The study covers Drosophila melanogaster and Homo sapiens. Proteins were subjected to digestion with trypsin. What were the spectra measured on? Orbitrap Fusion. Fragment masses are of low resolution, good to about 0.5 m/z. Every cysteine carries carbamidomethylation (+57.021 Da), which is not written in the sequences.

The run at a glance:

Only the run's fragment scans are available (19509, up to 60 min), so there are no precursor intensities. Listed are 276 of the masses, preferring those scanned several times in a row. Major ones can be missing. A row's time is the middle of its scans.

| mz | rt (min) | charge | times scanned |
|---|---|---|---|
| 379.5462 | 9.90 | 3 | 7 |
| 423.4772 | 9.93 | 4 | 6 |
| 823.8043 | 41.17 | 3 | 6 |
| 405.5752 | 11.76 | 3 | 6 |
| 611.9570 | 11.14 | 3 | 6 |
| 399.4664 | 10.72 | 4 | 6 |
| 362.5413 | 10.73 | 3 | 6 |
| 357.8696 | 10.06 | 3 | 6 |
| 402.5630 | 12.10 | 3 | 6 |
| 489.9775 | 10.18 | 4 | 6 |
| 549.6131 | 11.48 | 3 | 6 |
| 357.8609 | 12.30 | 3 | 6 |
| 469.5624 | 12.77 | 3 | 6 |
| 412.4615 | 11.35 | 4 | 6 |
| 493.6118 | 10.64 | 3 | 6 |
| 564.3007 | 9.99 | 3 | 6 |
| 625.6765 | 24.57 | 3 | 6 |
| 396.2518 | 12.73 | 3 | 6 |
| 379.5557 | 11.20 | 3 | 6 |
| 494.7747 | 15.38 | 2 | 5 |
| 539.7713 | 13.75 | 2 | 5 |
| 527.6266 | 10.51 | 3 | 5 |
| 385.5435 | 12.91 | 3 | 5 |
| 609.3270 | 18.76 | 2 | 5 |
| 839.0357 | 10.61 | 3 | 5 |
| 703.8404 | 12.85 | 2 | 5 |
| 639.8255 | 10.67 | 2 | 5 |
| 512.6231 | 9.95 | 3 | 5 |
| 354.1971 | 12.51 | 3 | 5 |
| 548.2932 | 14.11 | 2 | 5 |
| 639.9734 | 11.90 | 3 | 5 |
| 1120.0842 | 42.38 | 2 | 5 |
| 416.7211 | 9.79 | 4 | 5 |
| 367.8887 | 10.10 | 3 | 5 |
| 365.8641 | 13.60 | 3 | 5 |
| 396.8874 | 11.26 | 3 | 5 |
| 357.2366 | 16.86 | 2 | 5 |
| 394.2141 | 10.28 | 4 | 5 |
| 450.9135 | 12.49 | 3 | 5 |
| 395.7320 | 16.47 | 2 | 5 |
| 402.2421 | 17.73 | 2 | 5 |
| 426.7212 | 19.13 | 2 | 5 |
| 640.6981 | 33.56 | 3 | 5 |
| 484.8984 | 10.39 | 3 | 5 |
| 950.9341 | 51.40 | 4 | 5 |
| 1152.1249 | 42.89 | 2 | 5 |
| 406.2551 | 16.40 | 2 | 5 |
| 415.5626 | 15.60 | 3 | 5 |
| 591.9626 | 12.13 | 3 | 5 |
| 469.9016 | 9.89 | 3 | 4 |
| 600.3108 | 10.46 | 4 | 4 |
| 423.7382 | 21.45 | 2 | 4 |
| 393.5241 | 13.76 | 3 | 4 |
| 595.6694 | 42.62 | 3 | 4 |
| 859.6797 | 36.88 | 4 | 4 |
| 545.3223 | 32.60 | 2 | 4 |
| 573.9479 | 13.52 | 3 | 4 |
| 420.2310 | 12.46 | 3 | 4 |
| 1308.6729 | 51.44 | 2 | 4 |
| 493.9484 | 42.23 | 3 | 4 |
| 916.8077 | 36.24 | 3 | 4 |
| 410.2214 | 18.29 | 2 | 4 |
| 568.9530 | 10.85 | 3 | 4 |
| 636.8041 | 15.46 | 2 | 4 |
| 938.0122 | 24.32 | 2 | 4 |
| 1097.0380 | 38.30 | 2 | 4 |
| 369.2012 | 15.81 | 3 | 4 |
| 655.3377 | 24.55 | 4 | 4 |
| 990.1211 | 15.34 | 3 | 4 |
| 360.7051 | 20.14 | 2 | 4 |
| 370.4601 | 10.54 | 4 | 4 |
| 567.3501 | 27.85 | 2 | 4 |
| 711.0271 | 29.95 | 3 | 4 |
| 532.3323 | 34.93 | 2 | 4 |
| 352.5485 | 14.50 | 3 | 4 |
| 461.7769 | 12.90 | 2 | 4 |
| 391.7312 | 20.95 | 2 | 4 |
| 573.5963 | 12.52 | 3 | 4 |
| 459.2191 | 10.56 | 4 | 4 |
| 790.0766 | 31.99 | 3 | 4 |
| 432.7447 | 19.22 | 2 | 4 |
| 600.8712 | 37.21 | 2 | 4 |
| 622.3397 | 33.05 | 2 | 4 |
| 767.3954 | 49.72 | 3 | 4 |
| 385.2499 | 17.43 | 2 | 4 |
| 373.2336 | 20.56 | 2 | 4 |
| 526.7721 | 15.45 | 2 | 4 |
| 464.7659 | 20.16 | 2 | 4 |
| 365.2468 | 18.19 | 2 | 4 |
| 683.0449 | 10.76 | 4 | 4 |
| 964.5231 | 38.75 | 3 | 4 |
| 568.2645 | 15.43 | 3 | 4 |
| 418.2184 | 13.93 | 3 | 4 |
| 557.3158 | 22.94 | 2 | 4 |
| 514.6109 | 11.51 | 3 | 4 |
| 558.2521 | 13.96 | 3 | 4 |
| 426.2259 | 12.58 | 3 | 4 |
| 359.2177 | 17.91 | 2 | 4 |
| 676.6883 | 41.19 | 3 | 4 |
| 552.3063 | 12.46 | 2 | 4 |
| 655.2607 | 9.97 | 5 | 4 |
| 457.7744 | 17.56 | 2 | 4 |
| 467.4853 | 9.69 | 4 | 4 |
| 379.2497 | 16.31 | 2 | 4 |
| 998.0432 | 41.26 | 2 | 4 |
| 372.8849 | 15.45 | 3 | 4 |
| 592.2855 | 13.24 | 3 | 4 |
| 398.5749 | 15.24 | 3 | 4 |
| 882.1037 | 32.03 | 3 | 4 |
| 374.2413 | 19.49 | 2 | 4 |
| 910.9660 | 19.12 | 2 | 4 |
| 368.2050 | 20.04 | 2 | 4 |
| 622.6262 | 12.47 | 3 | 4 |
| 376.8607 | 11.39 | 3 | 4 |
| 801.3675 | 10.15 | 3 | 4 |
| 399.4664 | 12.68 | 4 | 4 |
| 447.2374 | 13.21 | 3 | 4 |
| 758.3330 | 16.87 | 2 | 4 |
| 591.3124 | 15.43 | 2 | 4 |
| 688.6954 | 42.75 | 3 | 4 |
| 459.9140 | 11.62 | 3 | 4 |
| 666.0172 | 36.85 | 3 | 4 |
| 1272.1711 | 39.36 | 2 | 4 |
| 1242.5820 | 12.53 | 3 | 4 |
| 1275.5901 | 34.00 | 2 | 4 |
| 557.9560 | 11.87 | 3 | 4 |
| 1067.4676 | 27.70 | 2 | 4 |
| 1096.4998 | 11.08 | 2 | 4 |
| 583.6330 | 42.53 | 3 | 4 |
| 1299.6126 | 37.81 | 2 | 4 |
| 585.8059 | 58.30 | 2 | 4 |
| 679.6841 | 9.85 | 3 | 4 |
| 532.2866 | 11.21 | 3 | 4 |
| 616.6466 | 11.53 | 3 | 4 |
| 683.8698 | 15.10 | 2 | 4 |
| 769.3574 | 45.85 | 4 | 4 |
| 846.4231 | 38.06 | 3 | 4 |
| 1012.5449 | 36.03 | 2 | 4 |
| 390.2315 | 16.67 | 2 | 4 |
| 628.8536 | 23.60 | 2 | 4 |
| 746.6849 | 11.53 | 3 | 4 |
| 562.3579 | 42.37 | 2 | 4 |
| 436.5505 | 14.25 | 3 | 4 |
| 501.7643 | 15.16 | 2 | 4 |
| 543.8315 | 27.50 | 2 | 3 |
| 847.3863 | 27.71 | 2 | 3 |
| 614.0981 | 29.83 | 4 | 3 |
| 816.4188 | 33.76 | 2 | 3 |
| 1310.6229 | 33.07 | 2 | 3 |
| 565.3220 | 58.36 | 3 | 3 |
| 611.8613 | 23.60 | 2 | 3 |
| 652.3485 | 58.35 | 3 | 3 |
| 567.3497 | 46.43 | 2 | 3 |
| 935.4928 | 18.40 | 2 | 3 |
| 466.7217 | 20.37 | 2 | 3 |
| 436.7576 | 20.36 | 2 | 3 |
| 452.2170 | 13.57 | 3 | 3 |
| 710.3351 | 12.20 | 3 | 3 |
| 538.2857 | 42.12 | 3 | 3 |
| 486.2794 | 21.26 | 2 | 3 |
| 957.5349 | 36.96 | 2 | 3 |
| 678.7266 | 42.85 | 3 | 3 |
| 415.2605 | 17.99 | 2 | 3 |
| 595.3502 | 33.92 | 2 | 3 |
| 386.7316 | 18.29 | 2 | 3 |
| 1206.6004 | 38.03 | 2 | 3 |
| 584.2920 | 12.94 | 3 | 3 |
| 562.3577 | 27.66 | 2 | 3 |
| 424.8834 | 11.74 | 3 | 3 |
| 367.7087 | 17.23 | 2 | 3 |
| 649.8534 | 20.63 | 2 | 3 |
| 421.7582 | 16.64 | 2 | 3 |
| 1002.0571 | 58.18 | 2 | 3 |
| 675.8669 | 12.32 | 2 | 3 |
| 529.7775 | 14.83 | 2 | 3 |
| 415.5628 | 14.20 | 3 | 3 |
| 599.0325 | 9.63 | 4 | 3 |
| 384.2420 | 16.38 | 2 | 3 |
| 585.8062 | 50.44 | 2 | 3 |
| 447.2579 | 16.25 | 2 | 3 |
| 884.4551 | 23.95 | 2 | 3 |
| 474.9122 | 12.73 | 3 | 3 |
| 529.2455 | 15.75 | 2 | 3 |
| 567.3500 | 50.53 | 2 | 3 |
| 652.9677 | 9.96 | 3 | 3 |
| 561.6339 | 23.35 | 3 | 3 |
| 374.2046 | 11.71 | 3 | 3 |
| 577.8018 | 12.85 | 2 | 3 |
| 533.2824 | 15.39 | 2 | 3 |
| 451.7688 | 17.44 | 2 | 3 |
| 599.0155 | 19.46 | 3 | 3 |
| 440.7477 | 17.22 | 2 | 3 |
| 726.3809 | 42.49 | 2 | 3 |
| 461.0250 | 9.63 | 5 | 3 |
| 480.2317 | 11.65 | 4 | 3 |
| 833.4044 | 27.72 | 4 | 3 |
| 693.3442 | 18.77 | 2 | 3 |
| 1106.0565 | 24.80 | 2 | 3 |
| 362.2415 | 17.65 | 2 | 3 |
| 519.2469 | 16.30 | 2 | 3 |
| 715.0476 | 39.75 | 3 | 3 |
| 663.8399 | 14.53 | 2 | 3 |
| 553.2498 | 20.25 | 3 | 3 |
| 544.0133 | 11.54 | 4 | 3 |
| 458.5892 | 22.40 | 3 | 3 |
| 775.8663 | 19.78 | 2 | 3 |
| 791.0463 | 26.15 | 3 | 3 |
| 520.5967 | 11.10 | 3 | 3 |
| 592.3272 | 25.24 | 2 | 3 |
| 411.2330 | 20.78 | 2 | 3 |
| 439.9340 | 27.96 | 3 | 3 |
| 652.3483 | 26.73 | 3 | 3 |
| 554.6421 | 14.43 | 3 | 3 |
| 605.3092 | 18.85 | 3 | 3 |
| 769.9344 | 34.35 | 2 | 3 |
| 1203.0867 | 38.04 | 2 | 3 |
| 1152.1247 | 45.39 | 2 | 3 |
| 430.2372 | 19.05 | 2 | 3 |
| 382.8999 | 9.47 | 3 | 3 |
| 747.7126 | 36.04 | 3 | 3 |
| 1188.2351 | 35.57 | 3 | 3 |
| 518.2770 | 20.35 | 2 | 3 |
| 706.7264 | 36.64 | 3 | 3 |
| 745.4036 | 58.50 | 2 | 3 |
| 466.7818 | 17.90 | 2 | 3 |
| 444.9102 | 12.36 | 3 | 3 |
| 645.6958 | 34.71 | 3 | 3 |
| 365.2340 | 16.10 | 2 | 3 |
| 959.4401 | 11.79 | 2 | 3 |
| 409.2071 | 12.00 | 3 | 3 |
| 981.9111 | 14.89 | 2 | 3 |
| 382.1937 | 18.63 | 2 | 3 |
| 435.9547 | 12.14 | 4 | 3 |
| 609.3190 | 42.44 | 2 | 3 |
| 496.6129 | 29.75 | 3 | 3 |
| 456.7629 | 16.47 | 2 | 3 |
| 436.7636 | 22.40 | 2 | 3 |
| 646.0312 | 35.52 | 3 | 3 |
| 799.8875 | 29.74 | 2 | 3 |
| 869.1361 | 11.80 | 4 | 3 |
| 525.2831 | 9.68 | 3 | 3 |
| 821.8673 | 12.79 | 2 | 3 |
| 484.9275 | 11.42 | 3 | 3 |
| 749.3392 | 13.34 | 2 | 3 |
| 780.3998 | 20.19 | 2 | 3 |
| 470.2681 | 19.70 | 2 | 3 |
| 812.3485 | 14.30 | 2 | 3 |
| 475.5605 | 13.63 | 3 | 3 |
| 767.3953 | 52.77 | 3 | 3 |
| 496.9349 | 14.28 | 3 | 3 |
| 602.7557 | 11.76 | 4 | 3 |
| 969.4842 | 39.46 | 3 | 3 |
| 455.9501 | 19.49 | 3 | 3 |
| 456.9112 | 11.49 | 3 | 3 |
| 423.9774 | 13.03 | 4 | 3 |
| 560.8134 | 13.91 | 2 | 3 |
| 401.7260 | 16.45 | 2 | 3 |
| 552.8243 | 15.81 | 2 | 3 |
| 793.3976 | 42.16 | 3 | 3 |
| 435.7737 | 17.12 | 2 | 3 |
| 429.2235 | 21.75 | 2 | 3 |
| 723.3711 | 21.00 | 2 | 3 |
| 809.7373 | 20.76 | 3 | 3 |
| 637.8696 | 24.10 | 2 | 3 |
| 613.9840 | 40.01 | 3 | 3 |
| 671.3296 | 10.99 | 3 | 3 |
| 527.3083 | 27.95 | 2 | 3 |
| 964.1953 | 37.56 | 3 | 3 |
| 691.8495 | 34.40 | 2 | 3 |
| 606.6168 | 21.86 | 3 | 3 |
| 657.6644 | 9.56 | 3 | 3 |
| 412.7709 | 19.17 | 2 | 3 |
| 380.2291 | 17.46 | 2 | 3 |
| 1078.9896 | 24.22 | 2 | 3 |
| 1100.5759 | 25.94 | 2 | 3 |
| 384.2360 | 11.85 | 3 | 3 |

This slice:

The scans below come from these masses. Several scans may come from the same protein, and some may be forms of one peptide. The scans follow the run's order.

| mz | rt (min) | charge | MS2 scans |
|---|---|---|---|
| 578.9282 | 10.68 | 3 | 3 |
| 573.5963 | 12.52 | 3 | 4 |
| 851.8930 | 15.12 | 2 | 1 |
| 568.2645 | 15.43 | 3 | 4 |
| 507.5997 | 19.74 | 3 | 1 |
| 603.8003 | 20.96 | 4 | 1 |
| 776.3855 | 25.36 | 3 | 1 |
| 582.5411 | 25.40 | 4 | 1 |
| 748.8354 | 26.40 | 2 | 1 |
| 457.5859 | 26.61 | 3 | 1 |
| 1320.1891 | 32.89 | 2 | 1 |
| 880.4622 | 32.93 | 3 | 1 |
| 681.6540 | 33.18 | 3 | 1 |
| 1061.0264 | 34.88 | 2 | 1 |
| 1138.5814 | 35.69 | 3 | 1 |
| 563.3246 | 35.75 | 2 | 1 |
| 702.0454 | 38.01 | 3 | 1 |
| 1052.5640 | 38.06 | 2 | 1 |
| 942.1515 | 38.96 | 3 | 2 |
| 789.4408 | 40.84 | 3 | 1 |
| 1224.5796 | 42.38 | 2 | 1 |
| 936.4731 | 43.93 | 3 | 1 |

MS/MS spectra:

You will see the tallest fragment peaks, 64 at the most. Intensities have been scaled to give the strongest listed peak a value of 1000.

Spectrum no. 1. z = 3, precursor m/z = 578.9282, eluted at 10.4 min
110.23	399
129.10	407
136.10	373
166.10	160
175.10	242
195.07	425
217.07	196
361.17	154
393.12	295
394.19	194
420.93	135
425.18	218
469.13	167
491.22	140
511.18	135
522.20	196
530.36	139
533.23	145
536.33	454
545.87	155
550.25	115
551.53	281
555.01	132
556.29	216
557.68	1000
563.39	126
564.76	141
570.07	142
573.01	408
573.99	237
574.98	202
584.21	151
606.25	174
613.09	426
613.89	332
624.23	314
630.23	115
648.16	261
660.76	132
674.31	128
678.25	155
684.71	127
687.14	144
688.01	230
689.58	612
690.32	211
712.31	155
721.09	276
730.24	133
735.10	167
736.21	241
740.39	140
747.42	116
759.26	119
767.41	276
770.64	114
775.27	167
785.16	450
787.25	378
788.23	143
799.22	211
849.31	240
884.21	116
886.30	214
ID: HGTGTGLYVHDM[Oxidation]M[Oxidation]QR
Conf.: 0.99
From: Integrator complex subunit 3 (IntS3, Q7PLS8, Drosophila melanogaster)
Peak labels:
175.10: y1 +R
712.31: y5
849.31: y6 +H
425.18: y6++
556.29: y8++ +YV
613.09: y9++ +L
195.07: b2 +HG
511.18: b6
624.23: b7 +L
787.25: b8 +Y
606.25: b7-H2O
573.01: precursor-H2O+++
110.23: imm. H
136.10: imm. Y
788.23: b8 13C

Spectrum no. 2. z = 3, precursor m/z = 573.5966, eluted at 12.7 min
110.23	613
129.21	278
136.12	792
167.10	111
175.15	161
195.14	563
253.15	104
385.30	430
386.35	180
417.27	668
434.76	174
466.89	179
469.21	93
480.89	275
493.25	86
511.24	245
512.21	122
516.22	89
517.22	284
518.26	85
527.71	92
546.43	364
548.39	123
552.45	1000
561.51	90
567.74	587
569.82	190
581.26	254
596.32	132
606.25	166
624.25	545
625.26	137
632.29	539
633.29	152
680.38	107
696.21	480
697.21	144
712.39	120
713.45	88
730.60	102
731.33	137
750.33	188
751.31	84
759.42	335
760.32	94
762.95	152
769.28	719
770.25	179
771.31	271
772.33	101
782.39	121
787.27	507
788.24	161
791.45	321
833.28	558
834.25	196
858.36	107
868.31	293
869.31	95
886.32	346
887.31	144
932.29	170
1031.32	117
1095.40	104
Against scan 1, this peptide measures about 15.99 Da lighter. Recurring here: scan 1's b2, b6, b7, b8 and y1. Moved by the same mass, divided by the ion's charge: scan 1's y5 to 696.21, y6 to 833.28, y6++ to 417.27, y8++ to 548.39.
ID: HGTGTGLYVHDMM[Oxidation]QR
Conf.: 0.60
Lower-ranked matches: HGTGTGLYVHDM[Oxidation]MQR - 0.40
From: Integrator complex subunit 3 (IntS3, Q7PLS8, Drosophila melanogaster)
Peak labels for the leading candidate:
175.15: y1 +R
581.26: y4 +MM[Oxidation]Q
696.21: y5 +D
833.28: y6 +H
417.27: y6++
932.29: y7 +V
466.89: y7++
1095.40: y8 +Y
548.39: y8++
712.39: y12++
762.95: y13++ +T
791.45: y14++ +G
195.14: b2 +HG
511.24: b6
624.25: b7 +L
787.27: b8 +Y
886.32: b9 +V
569.82: b11++ +HD
493.25: b6-H2O
606.25: b7-H2O
385.30: b8-H2O++
434.76: b9-H2O++
167.10: a2
567.74: precursor-H2O+++
110.23: imm. H
136.12: imm. Y
625.26: b7 13C
697.21: y5 13C
788.24: b8 13C
834.25: y6 13C
887.31: b9 13C

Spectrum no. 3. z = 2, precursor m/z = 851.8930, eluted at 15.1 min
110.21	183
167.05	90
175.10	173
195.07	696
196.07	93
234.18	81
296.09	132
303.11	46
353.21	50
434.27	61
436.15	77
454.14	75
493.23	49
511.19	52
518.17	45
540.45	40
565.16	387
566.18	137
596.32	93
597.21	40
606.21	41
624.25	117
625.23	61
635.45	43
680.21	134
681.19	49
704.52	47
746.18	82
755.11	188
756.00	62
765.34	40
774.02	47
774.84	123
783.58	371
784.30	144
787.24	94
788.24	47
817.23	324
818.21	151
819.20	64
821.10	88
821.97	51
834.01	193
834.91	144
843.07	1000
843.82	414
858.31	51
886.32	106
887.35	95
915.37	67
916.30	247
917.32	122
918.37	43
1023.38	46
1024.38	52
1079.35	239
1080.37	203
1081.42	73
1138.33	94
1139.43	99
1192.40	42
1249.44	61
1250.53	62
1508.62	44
Compared with scan 1, this peptide measures about 31.99 Da lighter. Recurring here: that scan's b2, b6, b7, b8 and y1. Shifted by that mass, divided by the ion's charge: that scan's y5 to 680.21, y6 to 817.23, y8++ to 540.45.
ID: HGTGTGLYVHDMMQR
Conf.: 0.99
From: Integrator complex subunit 3 (IntS3, Q7PLS8, Drosophila melanogaster)
Peak labels:
175.10: y1 +R
303.11: y2 +Q
434.27: y3 +M
565.16: y4 +M
680.21: y5 +D
817.23: y6 +H
916.30: y7 +V
1079.35: y8 +Y
540.45: y8++
1192.40: y9 +L
1249.44: y10 +G
704.52: y12++ +GT
1508.62: y13 +T
755.11: y13++
783.58: y14++ +G
195.07: b2 +HG
296.09: b3 +T
353.21: b4 +G
454.14: b5 +T
511.19: b6 +G
624.25: b7 +L
787.24: b8 +Y
886.32: b9 +V
1023.38: b10 +H
1138.33: b11 +D
436.15: b5-H2O
493.23: b6-H2O
606.21: b7-H2O
167.05: a2
858.31: a9
843.07: precursor-H2O++
843.82: precursor-NH3++
566.18: y4 13C
681.19: y5 13C
788.24: b8 13C
818.21: y6 13C
917.32: y7 13C
1080.37: y8 13C

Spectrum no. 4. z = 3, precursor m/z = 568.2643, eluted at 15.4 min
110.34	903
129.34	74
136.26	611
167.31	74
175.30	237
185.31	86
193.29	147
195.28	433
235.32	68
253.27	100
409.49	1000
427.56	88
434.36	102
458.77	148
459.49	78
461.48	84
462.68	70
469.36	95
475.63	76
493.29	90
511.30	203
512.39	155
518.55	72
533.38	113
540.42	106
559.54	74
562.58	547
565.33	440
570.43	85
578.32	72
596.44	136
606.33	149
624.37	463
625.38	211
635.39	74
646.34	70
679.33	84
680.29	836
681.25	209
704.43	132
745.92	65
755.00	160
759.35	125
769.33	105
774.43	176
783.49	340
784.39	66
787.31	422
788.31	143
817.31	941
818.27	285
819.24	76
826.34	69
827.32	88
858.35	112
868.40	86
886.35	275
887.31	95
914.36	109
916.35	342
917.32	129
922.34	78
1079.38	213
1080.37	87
The same neutral mass as scan 3, in a different charge state and at about the same time. Shared peaks include scan 3's y5, y6, y7, y8, y8++, y12++, y13++ and y14++.
ID: HGTGTGLYVHDMMQR
Conf.: 0.99
From: Integrator complex subunit 3 (IntS3, Q7PLS8, Drosophila melanogaster)
Peak labels:
175.30: y1 +R
434.36: y3 +MQ
565.33: y4 +M
680.29: y5 +D
817.31: y6 +H
409.49: y6++
916.35: y7 +V
458.77: y7++
1079.38: y8 +Y
540.42: y8++
704.43: y12++
755.00: y13++ +T
783.49: y14++ +G
195.28: b2 +HG
511.30: b6
624.37: b7 +L
787.31: b8 +Y
886.35: b9 +V
635.39: b12++ +HDM
745.92: y13-H2O++
774.43: y14-H2O++
493.29: b6-H2O
606.33: b7-H2O
769.33: b8-H2O
868.40: b9-H2O
562.58: precursor-H2O+++
110.34: imm. H
136.26: imm. Y
681.25: y5 13C
788.31: b8 13C
818.27: y6 13C
887.31: b9 13C
917.32: y7 13C
1080.37: y8 13C

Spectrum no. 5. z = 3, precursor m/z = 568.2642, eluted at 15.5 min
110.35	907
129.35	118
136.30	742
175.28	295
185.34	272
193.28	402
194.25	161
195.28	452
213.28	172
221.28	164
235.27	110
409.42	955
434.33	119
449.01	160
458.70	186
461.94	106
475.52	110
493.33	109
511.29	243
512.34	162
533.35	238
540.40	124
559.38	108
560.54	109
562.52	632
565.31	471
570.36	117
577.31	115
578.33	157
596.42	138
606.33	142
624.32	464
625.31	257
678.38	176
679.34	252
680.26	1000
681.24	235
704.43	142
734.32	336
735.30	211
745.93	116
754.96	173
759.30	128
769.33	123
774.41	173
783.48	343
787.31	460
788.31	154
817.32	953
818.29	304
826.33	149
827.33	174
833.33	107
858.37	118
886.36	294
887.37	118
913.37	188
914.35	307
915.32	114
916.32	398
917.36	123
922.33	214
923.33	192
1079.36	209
The same precursor as scan 4 and at about the same time. The peaks in common include scan 4's y6++, y7, y7++, y8, y8++, y12++, y13++ and y14++.
ID: HGTGTGLYVHDMMQR
Conf.: 0.99
From: Integrator complex subunit 3 (IntS3, Q7PLS8, Drosophila melanogaster)
Peak labels:
175.28: y1 +R
434.33: y3 +MQ
565.31: y4 +M
680.26: y5 +D
817.32: y6 +H
409.42: y6++
916.32: y7 +V
458.70: y7++
1079.36: y8 +Y
540.40: y8++
704.43: y12++
754.96: y13++ +T
783.48: y14++ +G
195.28: b2 +HG
511.29: b6
624.32: b7 +L
787.31: b8 +Y
886.36: b9 +V
606.33: b7-H2O
769.33: b8-H2O
562.52: precursor-H2O+++
136.30: imm. Y
681.24: y5 13C
788.31: b8 13C
818.29: y6 13C
887.37: b9 13C
917.36: y7 13C

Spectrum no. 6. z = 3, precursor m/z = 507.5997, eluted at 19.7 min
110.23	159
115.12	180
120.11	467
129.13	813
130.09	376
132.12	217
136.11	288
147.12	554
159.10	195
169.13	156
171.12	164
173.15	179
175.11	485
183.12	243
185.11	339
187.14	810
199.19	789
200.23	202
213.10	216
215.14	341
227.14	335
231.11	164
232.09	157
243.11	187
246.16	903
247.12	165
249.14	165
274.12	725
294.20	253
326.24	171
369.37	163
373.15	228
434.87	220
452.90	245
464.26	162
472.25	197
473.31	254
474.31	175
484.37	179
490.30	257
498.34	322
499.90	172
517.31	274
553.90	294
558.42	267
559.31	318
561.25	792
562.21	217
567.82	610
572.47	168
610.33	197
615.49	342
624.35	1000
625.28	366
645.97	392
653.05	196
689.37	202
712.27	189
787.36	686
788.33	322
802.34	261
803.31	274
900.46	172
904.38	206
ID: SWLTETNKPFAAR
Conf.: 0.99
From: EG:171D11.6 protein (EG:171D11.6, O46060, Drosophila melanogaster)
Peak labels:
175.11: y1 +R
246.16: y2 +A
464.26: y4 +FA
561.25: y5 +P
689.37: y6 +K
803.31: y7 +N
904.38: y8 +T
452.90: y8++
517.31: y9++ +E
567.82: y10++ +T
624.35: y11++ +L
274.12: b2 +SW
120.11: imm. F
159.10: imm. W
562.21: y5 13C

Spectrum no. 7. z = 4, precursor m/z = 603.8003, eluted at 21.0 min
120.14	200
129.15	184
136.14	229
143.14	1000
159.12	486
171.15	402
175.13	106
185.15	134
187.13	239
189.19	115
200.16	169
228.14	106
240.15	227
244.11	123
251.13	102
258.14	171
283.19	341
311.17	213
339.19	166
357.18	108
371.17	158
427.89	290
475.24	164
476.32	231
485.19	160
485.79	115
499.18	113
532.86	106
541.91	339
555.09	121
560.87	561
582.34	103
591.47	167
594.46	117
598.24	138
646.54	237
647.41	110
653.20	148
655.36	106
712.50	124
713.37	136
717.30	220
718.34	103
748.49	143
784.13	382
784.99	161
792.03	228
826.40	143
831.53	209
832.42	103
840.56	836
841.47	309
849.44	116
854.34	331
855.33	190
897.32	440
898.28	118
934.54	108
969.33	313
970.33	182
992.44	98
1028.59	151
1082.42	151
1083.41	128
ID: GISVSTSTPSADQVLN[Deamidated]HLEHYR
Conf.: 0.90
From: Integrator complex subunit 3 (IntS3, Q7PLS8, Drosophila melanogaster)
Peak labels:
175.13: y1 +R
475.24: y3 +HY
717.30: y5 +LE
854.34: y6 +H
427.89: y6++
969.33: y7 +N[Deamidated]
1082.42: y8 +L
541.91: y8++
591.47: y9++ +V
655.36: y10++ +Q
748.49: y12++ +AD
792.03: y13++ +S
840.56: y14++ +P
560.87: y14+++
594.46: y15+++ +T
934.54: y16++ +S
1028.59: y18++ +ST
171.15: b2 +GI
258.14: b3 +S
357.18: b4 +V
240.15: b3-H2O
339.19: b4-H2O
143.14: a2
136.14: imm. Y
718.34: y5 13C
855.33: y6 13C
970.33: y7 13C
1083.41: y8 13C

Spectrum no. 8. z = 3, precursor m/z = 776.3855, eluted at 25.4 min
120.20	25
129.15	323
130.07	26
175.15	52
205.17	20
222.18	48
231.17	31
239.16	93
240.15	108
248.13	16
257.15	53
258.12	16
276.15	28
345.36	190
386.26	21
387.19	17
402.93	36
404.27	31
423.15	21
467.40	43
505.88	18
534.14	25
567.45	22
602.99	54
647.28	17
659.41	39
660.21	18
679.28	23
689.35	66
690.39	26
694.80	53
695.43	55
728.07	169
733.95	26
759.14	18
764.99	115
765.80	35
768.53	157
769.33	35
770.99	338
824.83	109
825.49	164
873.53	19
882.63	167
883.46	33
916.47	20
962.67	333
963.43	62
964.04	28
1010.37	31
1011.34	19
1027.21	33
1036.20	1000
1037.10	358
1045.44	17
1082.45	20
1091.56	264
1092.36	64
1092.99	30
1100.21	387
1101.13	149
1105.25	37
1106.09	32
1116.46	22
ID: KQFCDLFALAAEEDTTVGRR
Conf.: 0.99
From: Integrator complex subunit 3 (IntS3, Q7PLS8, Drosophila melanogaster)
Peak labels:
175.15: y1 +R
689.35: y6
345.36: y6++
467.40: y8++ +ED
567.45: y10++ +AE
602.99: y11++ +A
659.41: y12++ +L
694.80: y13++ +A
768.53: y14++ +F
824.83: y15++ +L
882.63: y16++ +D
962.67: y17++ +C
1036.20: y18++ +F
1100.21: y19++ +Q
257.15: b2 +KQ
129.15: b2++
404.27: b3 +F
679.28: b5 +CD
1010.37: b8 +LFA
239.16: b2-H2O
240.15: b2-NH3
386.26: b3-H2O
728.07: y19-H2O+++ or y19-NH3+++
120.20: imm. F
690.39: y6 13C
1011.34: b8 13C

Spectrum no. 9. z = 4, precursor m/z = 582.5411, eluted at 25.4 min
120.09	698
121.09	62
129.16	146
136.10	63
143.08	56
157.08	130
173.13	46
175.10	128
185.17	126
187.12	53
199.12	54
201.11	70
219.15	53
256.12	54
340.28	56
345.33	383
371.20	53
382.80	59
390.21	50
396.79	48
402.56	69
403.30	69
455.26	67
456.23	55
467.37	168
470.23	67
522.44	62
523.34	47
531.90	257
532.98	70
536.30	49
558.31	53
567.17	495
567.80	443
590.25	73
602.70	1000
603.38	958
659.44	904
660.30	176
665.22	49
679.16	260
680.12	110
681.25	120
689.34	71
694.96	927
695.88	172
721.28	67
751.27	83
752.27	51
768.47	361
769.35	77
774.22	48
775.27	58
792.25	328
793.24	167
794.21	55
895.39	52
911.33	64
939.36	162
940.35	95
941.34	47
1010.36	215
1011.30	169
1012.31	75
The same neutral mass as scan 8, in a different charge state and at about the same time. The peaks in common include that scan's y6, y6++, y8++, y10++, y11++, y12++, y13++ and y14++.
ID: KQFCDLFALAAEEDTTVGRR
Conf.: 0.99
From: Integrator complex subunit 3 (IntS3, Q7PLS8, Drosophila melanogaster)
Peak labels:
175.10: y1 +R
689.34: y6
345.33: y6++
467.37: y8++ +ED
531.90: y9++ +E
567.17: y10++ +A
602.70: y11++ +A
659.44: y12++ +L
694.96: y13++ +A
768.47: y14++ +F
129.16: b2++ +KQ
679.16: b5 +FCD
792.25: b6 +L
939.36: b7 +F
1010.36: b8 +A
371.20: y3-NH3
774.22: b6-H2O
775.27: b6-NH3
911.33: a7
157.08: y1-H2O or y2-H2O++
120.09: imm. F
680.12: b5 13C
793.24: b6 13C
940.35: b7 13C
1011.30: b8 13C

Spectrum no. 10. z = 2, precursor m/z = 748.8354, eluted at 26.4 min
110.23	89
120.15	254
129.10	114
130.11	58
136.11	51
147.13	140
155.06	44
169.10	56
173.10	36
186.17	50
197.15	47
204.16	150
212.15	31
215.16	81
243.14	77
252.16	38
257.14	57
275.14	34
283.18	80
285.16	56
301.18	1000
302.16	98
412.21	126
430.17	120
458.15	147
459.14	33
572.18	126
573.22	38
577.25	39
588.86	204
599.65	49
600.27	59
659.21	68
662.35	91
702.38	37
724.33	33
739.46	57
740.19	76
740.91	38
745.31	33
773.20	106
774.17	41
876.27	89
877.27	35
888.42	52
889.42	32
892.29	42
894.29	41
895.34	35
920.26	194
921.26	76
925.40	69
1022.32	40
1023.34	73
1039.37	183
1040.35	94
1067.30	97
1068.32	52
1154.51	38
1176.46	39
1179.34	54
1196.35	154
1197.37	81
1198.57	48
ID: [Acetyl]-MFHNSNFFEPGK
Conf.: 0.99
From: Exosome complex component RRP45 (Rrp45, Q8T4A9, Drosophila melanogaster)
Peak labels:
147.13: y1 +K
204.16: y2 +G
301.18: y3 +P
577.25: y5 +FE
724.33: y6 +F
925.40: y8 +SN
1039.37: y9 +N
1176.46: y10 +H
588.86: y10++
662.35: y11++ +F
458.15: b3 +[Acetyl]-MFH
572.18: b4 +N
659.21: b5 +S
773.20: b6 +N
920.26: b7 +F
1067.30: b8 +F
1196.35: b9 +E
129.10: y1-H2O
186.17: y2-H2O
283.18: y3-H2O
412.21: y4-H2O
1022.32: y9-NH3
1179.34: b9-NH3
745.31: a6
892.29: a7
430.17: y4 or a3
110.23: imm. H
120.15: imm. F
459.14: b3 13C
573.22: b4 13C
774.17: b6 13C
921.26: b7 13C
1040.35: y9 13C
1068.32: b8 13C
1197.37: b9 13C

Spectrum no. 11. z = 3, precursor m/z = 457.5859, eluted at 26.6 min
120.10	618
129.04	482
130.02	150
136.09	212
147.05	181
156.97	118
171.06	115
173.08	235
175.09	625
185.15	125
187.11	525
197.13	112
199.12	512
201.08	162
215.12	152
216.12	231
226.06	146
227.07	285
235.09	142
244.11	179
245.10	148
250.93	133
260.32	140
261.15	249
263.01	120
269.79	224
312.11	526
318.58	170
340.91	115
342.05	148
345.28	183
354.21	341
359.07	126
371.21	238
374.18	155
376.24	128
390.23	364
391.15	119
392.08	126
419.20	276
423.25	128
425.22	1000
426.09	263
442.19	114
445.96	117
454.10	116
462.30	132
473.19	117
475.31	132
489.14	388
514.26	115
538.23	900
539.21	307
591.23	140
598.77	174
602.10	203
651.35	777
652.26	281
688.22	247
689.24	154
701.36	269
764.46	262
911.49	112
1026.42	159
ID: TNEDFLLLLHR
Conf.: 0.99
From: EG:171D11.6 protein (EG:171D11.6, O46060, Drosophila melanogaster)
Peak labels:
175.09: y1 +R
312.11: y2 +H
425.22: y3 +L
538.23: y4 +L
269.79: y4++
651.35: y5 +L
764.46: y6 +L
911.49: y7 +F
514.26: y8++ +D
216.12: b2 +TN
598.77: b10++
120.10: imm. F
426.09: y3 13C
539.21: y4 13C
652.26: y5 13C

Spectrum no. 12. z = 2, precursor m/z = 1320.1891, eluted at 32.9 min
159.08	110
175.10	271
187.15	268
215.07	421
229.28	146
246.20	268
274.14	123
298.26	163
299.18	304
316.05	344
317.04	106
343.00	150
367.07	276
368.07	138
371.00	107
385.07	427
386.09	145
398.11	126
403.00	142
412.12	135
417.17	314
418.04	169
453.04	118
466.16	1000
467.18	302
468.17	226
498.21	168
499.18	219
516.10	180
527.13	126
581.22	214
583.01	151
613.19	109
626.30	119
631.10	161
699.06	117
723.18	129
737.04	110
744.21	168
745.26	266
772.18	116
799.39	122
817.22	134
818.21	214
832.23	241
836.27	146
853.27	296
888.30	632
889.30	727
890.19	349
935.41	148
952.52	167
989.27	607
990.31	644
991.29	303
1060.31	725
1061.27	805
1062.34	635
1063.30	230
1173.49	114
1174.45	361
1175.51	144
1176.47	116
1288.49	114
ID: VQAVLDNLVVAPGDLTTCQLEEVR
Conf.: 0.90
From: Interleukin enhancer-binding factor 2 homolog (CG5641, Q9VG73, Drosophila melanogaster)
Peak labels:
175.10: y1 +R
274.14: y2 +V
403.00: y3 +E
299.18: b3 +VQA
398.11: b4 +V
626.30: b6 +LD
853.27: b8 +NL
952.52: b9 +V
723.18: b7-NH3
935.41: b9-NH3

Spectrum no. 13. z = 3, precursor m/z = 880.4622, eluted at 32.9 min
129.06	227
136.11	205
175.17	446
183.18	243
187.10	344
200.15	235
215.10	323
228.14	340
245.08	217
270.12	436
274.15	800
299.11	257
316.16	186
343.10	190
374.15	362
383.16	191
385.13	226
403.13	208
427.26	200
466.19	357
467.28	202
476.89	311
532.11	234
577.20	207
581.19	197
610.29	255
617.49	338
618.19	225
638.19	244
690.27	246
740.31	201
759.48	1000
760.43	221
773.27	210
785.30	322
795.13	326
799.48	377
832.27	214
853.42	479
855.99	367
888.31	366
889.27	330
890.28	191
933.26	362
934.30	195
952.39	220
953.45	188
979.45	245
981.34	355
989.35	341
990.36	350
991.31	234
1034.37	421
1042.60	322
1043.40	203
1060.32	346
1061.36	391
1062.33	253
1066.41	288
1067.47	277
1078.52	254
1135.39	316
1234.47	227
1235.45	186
The same neutral mass as scan 12, at another charge and at about the same time. Shared peaks include scan 12's b3, b8, b9, y1, y2 and y3.
ID: VQAVLDNLVVAPGDLTTCQLEEVR
Conf.: 0.99
From: Interleukin enhancer-binding factor 2 homolog (CG5641, Q9VG73, Drosophila melanogaster)
Peak labels:
175.17: y1 +R
274.15: y2 +V
403.13: y3 +E
532.11: y4 +E
773.27: y6 +QL
933.26: y7 +C
1034.37: y8 +T
1135.39: y9 +T
759.48: y13++
795.13: y14++ +A
228.14: b2 +VQ
299.11: b3 +A
740.31: b7
853.42: b8 +L
952.39: b9 +V
610.29: b12++ +VAP
385.13: y3-H2O
200.15: a2
934.30: y7 13C

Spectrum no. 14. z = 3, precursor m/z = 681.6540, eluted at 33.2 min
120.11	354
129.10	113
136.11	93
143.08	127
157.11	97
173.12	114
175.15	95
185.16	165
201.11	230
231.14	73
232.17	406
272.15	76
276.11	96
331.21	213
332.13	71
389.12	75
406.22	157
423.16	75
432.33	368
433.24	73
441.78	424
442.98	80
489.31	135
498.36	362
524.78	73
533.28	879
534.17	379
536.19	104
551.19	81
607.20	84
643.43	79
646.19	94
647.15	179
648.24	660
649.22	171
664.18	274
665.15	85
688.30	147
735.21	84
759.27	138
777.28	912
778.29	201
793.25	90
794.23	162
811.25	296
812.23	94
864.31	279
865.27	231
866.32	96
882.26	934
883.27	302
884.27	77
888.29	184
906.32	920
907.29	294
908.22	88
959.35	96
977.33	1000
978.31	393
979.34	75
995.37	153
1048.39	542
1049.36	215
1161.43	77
ID: QFCDLFALAAEEDTTVGR
Conf.: 0.99
From: Integrator complex subunit 3 (IntS3, Q7PLS8, Drosophila melanogaster)
Peak labels:
175.15: y1 +R
232.17: y2 +G
331.21: y3 +V
432.33: y4 +T
533.28: y5 +T
648.24: y6 +D
777.28: y7 +E
389.12: y7++
906.32: y8 +E
977.33: y9 +A
489.31: y9++
1048.39: y10 +A
1161.43: y11 +L
276.11: b2 +QF
551.19: b4 +CD
664.18: b5 +L
811.25: b6 +F
406.22: b6++
882.26: b7 +A
441.78: b7++
995.37: b8 +L
498.36: b8++
759.27: y7-H2O
888.29: y8-H2O
959.35: y9-H2O
646.19: b5-H2O
647.15: b5-NH3
793.25: b6-H2O
794.23: b6-NH3
864.31: b7-H2O
120.11: imm. F
433.24: y4 13C
534.17: y5 13C
649.22: y6 13C
665.15: b5 13C
778.29: y7 13C
812.23: b6 13C
883.27: b7 13C
907.29: y8 13C
978.31: y9 13C
1049.36: y10 13C

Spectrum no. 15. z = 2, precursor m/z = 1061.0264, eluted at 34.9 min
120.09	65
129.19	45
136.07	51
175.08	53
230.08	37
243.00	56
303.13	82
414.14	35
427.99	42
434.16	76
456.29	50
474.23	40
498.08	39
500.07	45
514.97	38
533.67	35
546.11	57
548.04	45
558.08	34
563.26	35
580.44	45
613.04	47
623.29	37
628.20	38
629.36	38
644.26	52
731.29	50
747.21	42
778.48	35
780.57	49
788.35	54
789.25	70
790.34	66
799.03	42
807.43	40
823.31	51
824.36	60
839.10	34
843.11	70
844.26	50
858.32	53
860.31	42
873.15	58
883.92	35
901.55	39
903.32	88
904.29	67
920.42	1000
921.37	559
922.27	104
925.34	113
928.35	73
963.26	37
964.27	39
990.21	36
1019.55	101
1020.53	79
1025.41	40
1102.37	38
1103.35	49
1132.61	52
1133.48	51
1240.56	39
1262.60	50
ID: GANCSDALAELVPPYQLFR
Conf.: 0.99
From: EG:171D11.6 protein (EG:171D11.6, O46060, Drosophila melanogaster)
Peak labels:
175.08: y1 +R
563.26: y4 +QLF
823.31: y6 +PY
920.42: y7 +P
1019.55: y8 +V
1132.61: y9 +L
243.00: b3 +GAN
789.25: b8
860.31: b9 +A
1102.37: b11 +EL
903.32: y7-NH3
120.09: imm. F
136.07: imm. Y
921.37: y7 13C
1020.53: y8 13C

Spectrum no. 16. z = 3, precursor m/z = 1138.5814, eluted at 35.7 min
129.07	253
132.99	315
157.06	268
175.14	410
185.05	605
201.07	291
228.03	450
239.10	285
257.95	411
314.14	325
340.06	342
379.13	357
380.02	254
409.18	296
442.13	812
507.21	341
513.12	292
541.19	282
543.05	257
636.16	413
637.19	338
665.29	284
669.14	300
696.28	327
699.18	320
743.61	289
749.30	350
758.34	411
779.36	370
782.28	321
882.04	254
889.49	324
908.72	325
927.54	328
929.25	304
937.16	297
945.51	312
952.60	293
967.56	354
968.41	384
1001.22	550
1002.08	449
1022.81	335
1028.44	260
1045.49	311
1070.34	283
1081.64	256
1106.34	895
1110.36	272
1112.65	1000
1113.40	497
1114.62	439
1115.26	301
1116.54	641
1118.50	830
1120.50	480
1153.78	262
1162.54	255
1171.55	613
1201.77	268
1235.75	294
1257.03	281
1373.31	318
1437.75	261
ID: LAEQVQLYQLQVEQQLQHTCQVLEQFGR
Conf.: 0.99
From: EG:171D11.6 protein (EG:171D11.6, O46060, Drosophila melanogaster)
Peak labels:
175.14: y1 +R
379.13: y3 +FG
507.21: y4 +Q
636.16: y5 +E
749.30: y6 +L
1001.22: y16++
743.61: y18+++ +QV
1171.55: y19++ +L
1373.31: y22++ +LYQ
185.05: b2 +LA
314.14: b3 +E
442.13: b4 +Q
541.19: b5 +V
782.28: b7 +QL
945.51: b8 +Y
157.06: a2 or y1-H2O
1028.44: y25-H2O+++ or y25-NH3+++
1162.54: y19-NH3++ or y19-H2O++

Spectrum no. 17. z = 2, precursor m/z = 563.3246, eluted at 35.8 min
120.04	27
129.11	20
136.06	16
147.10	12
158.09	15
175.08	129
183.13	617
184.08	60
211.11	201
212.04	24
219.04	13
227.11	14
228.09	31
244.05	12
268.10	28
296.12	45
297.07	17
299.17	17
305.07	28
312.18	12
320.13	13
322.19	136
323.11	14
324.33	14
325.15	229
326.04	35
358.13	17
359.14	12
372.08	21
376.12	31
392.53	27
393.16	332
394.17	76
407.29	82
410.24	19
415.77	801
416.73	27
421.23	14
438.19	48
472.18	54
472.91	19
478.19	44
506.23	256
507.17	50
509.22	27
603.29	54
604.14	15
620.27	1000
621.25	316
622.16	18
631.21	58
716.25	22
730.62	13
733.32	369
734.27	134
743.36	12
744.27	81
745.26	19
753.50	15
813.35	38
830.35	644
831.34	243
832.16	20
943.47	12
ID: [Gln->pyro-Glu]-QALPINLAFR
Conf.: 0.99
From: Interleukin enhancer-binding factor 2 homolog (CG5641, Q9VG73, Drosophila melanogaster)
Peak labels:
175.08: y1 +R
322.19: y2 +F
620.27: y5 +NLA
830.35: y7 +PI
415.77: y7++
472.18: y8++ +L
183.13: b2 +[Gln->pyro-Glu]-QA
296.12: b3 +L
305.07: y2-NH3
813.35: y7-NH3
268.10: a3
478.19: a5
393.16: y3 or b4
506.23: y4 or b5
733.32: y6 or b7
120.04: imm. F
621.25: y5 13C
831.34: y7 13C

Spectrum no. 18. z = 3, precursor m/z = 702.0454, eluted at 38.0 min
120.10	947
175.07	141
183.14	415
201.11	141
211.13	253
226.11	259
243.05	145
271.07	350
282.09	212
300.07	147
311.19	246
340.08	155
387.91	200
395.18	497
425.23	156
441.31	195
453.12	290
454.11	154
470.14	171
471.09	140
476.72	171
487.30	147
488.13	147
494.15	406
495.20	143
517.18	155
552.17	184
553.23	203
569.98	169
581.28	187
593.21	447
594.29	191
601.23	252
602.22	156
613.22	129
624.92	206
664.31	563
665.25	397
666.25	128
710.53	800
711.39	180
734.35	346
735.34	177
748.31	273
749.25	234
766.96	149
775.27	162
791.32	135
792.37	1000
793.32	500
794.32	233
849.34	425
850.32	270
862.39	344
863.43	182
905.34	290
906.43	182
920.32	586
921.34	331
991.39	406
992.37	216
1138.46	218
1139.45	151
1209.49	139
ID: AAQLSVLCQDLIQAVVGYR
Conf.: 0.99
From: EG:171D11.6 protein (EG:171D11.6, O46060, Drosophila melanogaster)
Peak labels:
175.07: y1 +R
395.18: y3 +GY
494.15: y4 +V
593.21: y5 +V
664.31: y6 +A
792.37: y7 +Q
905.34: y8 +I
271.07: b3 +AAQ
552.17: b6-H2O
553.23: b6-NH3
243.05: a3
453.12: b5-H2O or y8++
495.20: y4 13C
594.29: y5 13C
793.32: y7 13C
906.43: y8 13C

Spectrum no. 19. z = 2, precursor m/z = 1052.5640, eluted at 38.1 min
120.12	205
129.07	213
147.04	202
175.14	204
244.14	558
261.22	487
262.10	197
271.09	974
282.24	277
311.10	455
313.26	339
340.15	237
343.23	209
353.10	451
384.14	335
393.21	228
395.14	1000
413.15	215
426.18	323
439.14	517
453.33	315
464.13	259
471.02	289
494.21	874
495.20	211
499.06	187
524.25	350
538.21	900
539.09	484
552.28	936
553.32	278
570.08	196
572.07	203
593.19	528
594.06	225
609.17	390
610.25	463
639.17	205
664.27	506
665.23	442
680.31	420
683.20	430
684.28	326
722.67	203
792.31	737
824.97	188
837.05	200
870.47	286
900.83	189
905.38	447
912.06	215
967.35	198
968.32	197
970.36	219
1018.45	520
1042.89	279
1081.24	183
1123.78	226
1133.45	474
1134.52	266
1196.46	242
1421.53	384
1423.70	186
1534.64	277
The same neutral mass as scan 18, at another charge and at about the same time. Shared peaks include scan 18's b3, y1, y3, y4, y5, y6, y7 and y8.
ID: AAQLSVLCQDLIQAVVGYR
Conf.: 0.99
From: EG:171D11.6 protein (EG:171D11.6, O46060, Drosophila melanogaster)
Peak labels:
175.14: y1 +R
395.14: y3 +GY
494.21: y4 +V
593.19: y5 +V
664.27: y6 +A
792.31: y7 +Q
905.38: y8 +I
1018.45: y9 +L
1133.45: y10 +D
1421.53: y12 +CQ
1534.64: y13 +L
271.09: b3 +AAQ
384.14: b4 +L
471.02: b5 +S
570.08: b6 +V
683.20: b7 +L
552.28: b6-H2O
1423.70: b13-NH3
495.20: y4 13C
594.06: y5 13C
1134.52: y10 13C

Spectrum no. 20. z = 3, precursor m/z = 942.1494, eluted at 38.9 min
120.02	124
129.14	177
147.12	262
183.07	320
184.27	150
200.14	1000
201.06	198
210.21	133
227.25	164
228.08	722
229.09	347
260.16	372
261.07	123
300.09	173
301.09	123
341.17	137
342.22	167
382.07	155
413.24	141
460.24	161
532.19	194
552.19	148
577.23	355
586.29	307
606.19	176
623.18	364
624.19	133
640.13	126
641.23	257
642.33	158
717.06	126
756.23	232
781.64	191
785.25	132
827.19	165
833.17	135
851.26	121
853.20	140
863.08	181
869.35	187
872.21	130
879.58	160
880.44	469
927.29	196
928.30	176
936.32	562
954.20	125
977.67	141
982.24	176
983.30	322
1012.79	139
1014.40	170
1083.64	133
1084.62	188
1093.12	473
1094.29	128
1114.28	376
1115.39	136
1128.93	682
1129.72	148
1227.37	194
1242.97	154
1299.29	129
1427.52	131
ID: QVINNACATQAILSLLMNLDHEDIK
Conf.: 0.99
From: Ubiquitin carboxyl-terminal hydrolase (Uch-L5, Q9XZ61, Drosophila melanogaster)
Peak labels:
147.12: y1 +K
260.16: y2 +I
641.23: y5 +HED
756.23: y6 +D
869.35: y7 +L
983.30: y8 +N
1114.28: y9 +M
1427.52: y12 +SLL
863.08: y15++ +AIL
927.29: y16++ +Q
977.67: y17++ +T
1093.12: y19++ +CA
1128.93: y20++ +A
1242.97: y22++ +NN
1299.29: y23++ +I
228.08: b2 +QV
341.17: b3 +I
640.13: b6 +NNA
586.29: b11++
851.26: y7-H2O
1083.64: b20-H2O++
200.14: a2
552.19: b5-NH3 or y14+++
623.18: b6-NH3 or y5-H2O
936.32: precursor-H2O+++
1115.39: y9 13C

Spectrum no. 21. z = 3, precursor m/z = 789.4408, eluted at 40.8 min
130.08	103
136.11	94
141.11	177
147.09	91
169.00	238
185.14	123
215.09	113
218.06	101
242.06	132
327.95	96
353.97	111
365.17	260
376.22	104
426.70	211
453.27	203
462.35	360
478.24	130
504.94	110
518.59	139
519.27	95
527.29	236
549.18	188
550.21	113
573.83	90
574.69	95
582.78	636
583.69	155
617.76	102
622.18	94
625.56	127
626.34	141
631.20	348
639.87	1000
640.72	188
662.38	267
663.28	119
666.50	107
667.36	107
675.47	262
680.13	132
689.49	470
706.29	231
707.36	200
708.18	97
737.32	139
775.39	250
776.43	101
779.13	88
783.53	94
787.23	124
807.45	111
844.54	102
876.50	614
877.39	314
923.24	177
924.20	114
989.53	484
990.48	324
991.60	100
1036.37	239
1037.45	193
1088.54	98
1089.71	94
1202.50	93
ID: PASQTEHTALQNVLTLLALFAK
Conf.: 0.99
From: EG:171D11.6 protein (EG:171D11.6, O46060, Drosophila melanogaster)
Peak labels:
147.09: y1 +K
218.06: y2 +A
365.17: y3 +F
478.24: y4 +L
549.18: y5 +A
662.38: y6 +L
775.39: y7 +L
876.50: y8 +T
989.53: y9 +L
1088.54: y10 +V
169.00: b2 +PA
376.22: b7++
426.70: b8++ +T
923.24: b9 +A
462.35: b9++
1036.37: b10 +L
518.59: b10++
582.78: b11++ +Q
639.87: b12++ +N
689.49: b13++ +V
573.83: b11-H2O++
631.20: b12-H2O++ or b12-NH3++
783.53: precursor-H2O+++
663.28: y6 13C
776.43: y7 13C
877.39: y8 13C
924.20: b9 13C
990.48: y9 13C
1037.45: b10 13C

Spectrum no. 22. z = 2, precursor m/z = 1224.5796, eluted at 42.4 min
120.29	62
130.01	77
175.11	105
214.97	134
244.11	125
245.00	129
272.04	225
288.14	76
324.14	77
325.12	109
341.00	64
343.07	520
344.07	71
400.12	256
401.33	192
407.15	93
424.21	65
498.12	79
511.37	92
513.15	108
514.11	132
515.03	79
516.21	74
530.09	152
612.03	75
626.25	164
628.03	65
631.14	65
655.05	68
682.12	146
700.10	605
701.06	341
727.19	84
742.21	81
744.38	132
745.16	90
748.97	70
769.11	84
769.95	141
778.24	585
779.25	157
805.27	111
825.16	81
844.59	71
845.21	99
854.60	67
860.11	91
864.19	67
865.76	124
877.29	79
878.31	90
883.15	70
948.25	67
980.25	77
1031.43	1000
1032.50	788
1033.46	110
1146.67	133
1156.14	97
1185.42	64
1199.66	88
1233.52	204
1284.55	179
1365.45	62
ID: [Acetyl]-GDGAGNWCLIESDPGVFTELIR
Conf.: 0.99
From: Ubiquitin carboxyl-terminal hydrolase (Uch-L5, Q9XZ61, Drosophila melanogaster)
Peak labels:
175.11: y1 +R
288.14: y2 +I
530.09: y4 +EL
631.14: y5 +T
778.24: y6 +F
877.29: y7 +V
1031.43: y9 +PG
1146.67: y10 +D
1233.52: y11 +S
214.97: b2 +[Acetyl]-GD
272.04: b3 +G
343.07: b4 +A
400.12: b5 +G
514.11: b6 +N
700.10: b7 +W
860.11: b8 +C
513.15: y4-NH3
325.12: b4-H2O
682.12: b7-H2O
1284.55: b12-H2O
244.11: a3
701.06: b7 13C
779.25: y6 13C
1032.50: y9 13C

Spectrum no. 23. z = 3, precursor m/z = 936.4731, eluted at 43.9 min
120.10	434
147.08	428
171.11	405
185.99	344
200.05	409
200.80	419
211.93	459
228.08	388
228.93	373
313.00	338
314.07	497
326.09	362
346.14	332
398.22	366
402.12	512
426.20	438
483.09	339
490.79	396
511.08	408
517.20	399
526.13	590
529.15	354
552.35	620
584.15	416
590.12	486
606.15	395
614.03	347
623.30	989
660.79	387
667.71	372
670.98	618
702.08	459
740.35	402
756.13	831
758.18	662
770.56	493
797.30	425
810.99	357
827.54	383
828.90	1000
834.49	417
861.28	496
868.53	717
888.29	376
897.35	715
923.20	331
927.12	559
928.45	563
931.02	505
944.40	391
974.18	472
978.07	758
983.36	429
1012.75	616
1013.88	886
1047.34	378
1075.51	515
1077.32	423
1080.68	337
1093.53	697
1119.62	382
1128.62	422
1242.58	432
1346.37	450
Against scan 20, the neutral mass is about 17.03 Da lighter. Shared peaks include that scan's y1, y6, y8, y16++, y19++, y20++ and y22++. Shifted by that mass: scan 20's b6 to 623.30.
ID: [Gln->pyro-Glu]-QVINNACATQAILSLLMNLDHEDIK
Conf.: 0.99
From: Ubiquitin carboxyl-terminal hydrolase (Uch-L5, Q9XZ61, Drosophila melanogaster)
Peak labels:
147.08: y1 +K
756.13: y6
983.36: y8 +NL
827.54: y14++
927.12: y16++ +QA
1093.53: y19++ +CAT
1128.62: y20++ +A
1242.58: y22++ +NN
828.90: y22+++
552.35: b5
623.30: b6 +A

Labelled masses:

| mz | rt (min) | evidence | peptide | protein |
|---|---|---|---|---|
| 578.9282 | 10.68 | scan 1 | HGTGTGLYVHDM[Oxidation]M[Oxidation]QR | IntS3 |
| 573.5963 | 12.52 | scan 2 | HGTGTGLYVHDMM[Oxidation]QR (site uncertain) | IntS3 |
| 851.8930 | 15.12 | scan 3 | HGTGTGLYVHDMMQR | IntS3 |
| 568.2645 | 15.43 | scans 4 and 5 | HGTGTGLYVHDMMQR | IntS3 |
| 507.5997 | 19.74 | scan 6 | SWLTETNKPFAAR | EG:171D11.6 |
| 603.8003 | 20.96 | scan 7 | GISVSTSTPSADQVLN[Deamidated]HLEHYR | IntS3 |
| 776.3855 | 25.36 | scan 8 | KQFCDLFALAAEEDTTVGRR | IntS3 |
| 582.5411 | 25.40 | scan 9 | KQFCDLFALAAEEDTTVGRR | IntS3 |
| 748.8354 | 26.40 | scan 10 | [Acetyl]-MFHNSNFFEPGK | Rrp45 |
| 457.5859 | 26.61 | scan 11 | TNEDFLLLLHR | EG:171D11.6 |
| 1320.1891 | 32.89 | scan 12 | VQAVLDNLVVAPGDLTTCQLEEVR | CG5641 |
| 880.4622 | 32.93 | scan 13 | VQAVLDNLVVAPGDLTTCQLEEVR | CG5641 |
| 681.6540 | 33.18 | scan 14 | QFCDLFALAAEEDTTVGR | IntS3 |
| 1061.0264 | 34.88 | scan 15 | GANCSDALAELVPPYQLFR | EG:171D11.6 |
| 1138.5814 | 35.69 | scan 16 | LAEQVQLYQLQVEQQLQHTCQVLEQFGR | EG:171D11.6 |
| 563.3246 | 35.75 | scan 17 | [Gln->pyro-Glu]-QALPINLAFR | CG5641 |
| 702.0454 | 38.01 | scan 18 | AAQLSVLCQDLIQAVVGYR | EG:171D11.6 |
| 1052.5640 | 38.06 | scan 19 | AAQLSVLCQDLIQAVVGYR | EG:171D11.6 |
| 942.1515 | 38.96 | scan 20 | QVINNACATQAILSLLMNLDHEDIK | Uch-L5 |
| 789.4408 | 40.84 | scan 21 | PASQTEHTALQNVLTLLALFAK | EG:171D11.6 |
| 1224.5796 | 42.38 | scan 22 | [Acetyl]-GDGAGNWCLIESDPGVFTELIR | Uch-L5 |
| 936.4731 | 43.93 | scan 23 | [Gln->pyro-Glu]-QVINNACATQAILSLLMNLDHEDIK | Uch-L5 |

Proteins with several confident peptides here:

- Scans 1, 2, 3, 4, 5, 7, 8, 9 and 14: 4 peptides of Integrator complex subunit 3 (IntS3, Q7PLS8, Drosophila melanogaster). These scans cover residues 930-951, 956-970 and 985-1004 of its 1068 residues.
- Scans 6, 11, 15, 16, 18, 19 and 21: 6 peptides of EG:171D11.6 protein (EG:171D11.6, O46060, Drosophila melanogaster). These scans cover residues 9-21, 521-548, 641-659, 1086-1096, 1107-1128 and 1240-1258 of its 1385 residues.
- Scans 12, 13 and 17: 2 peptides of Interleukin enhancer-binding factor 2 homolog (CG5641, Q9VG73, Drosophila melanogaster). These scans cover residues 81-104 and 267-276 of its 396 residues.
- Scans 20, 22 and 23: 2 peptides of Ubiquitin carboxyl-terminal hydrolase (Uch-L5, Q9XZ61, Drosophila melanogaster). These scans cover residues 2-23 and 80-104 of its 324 residues.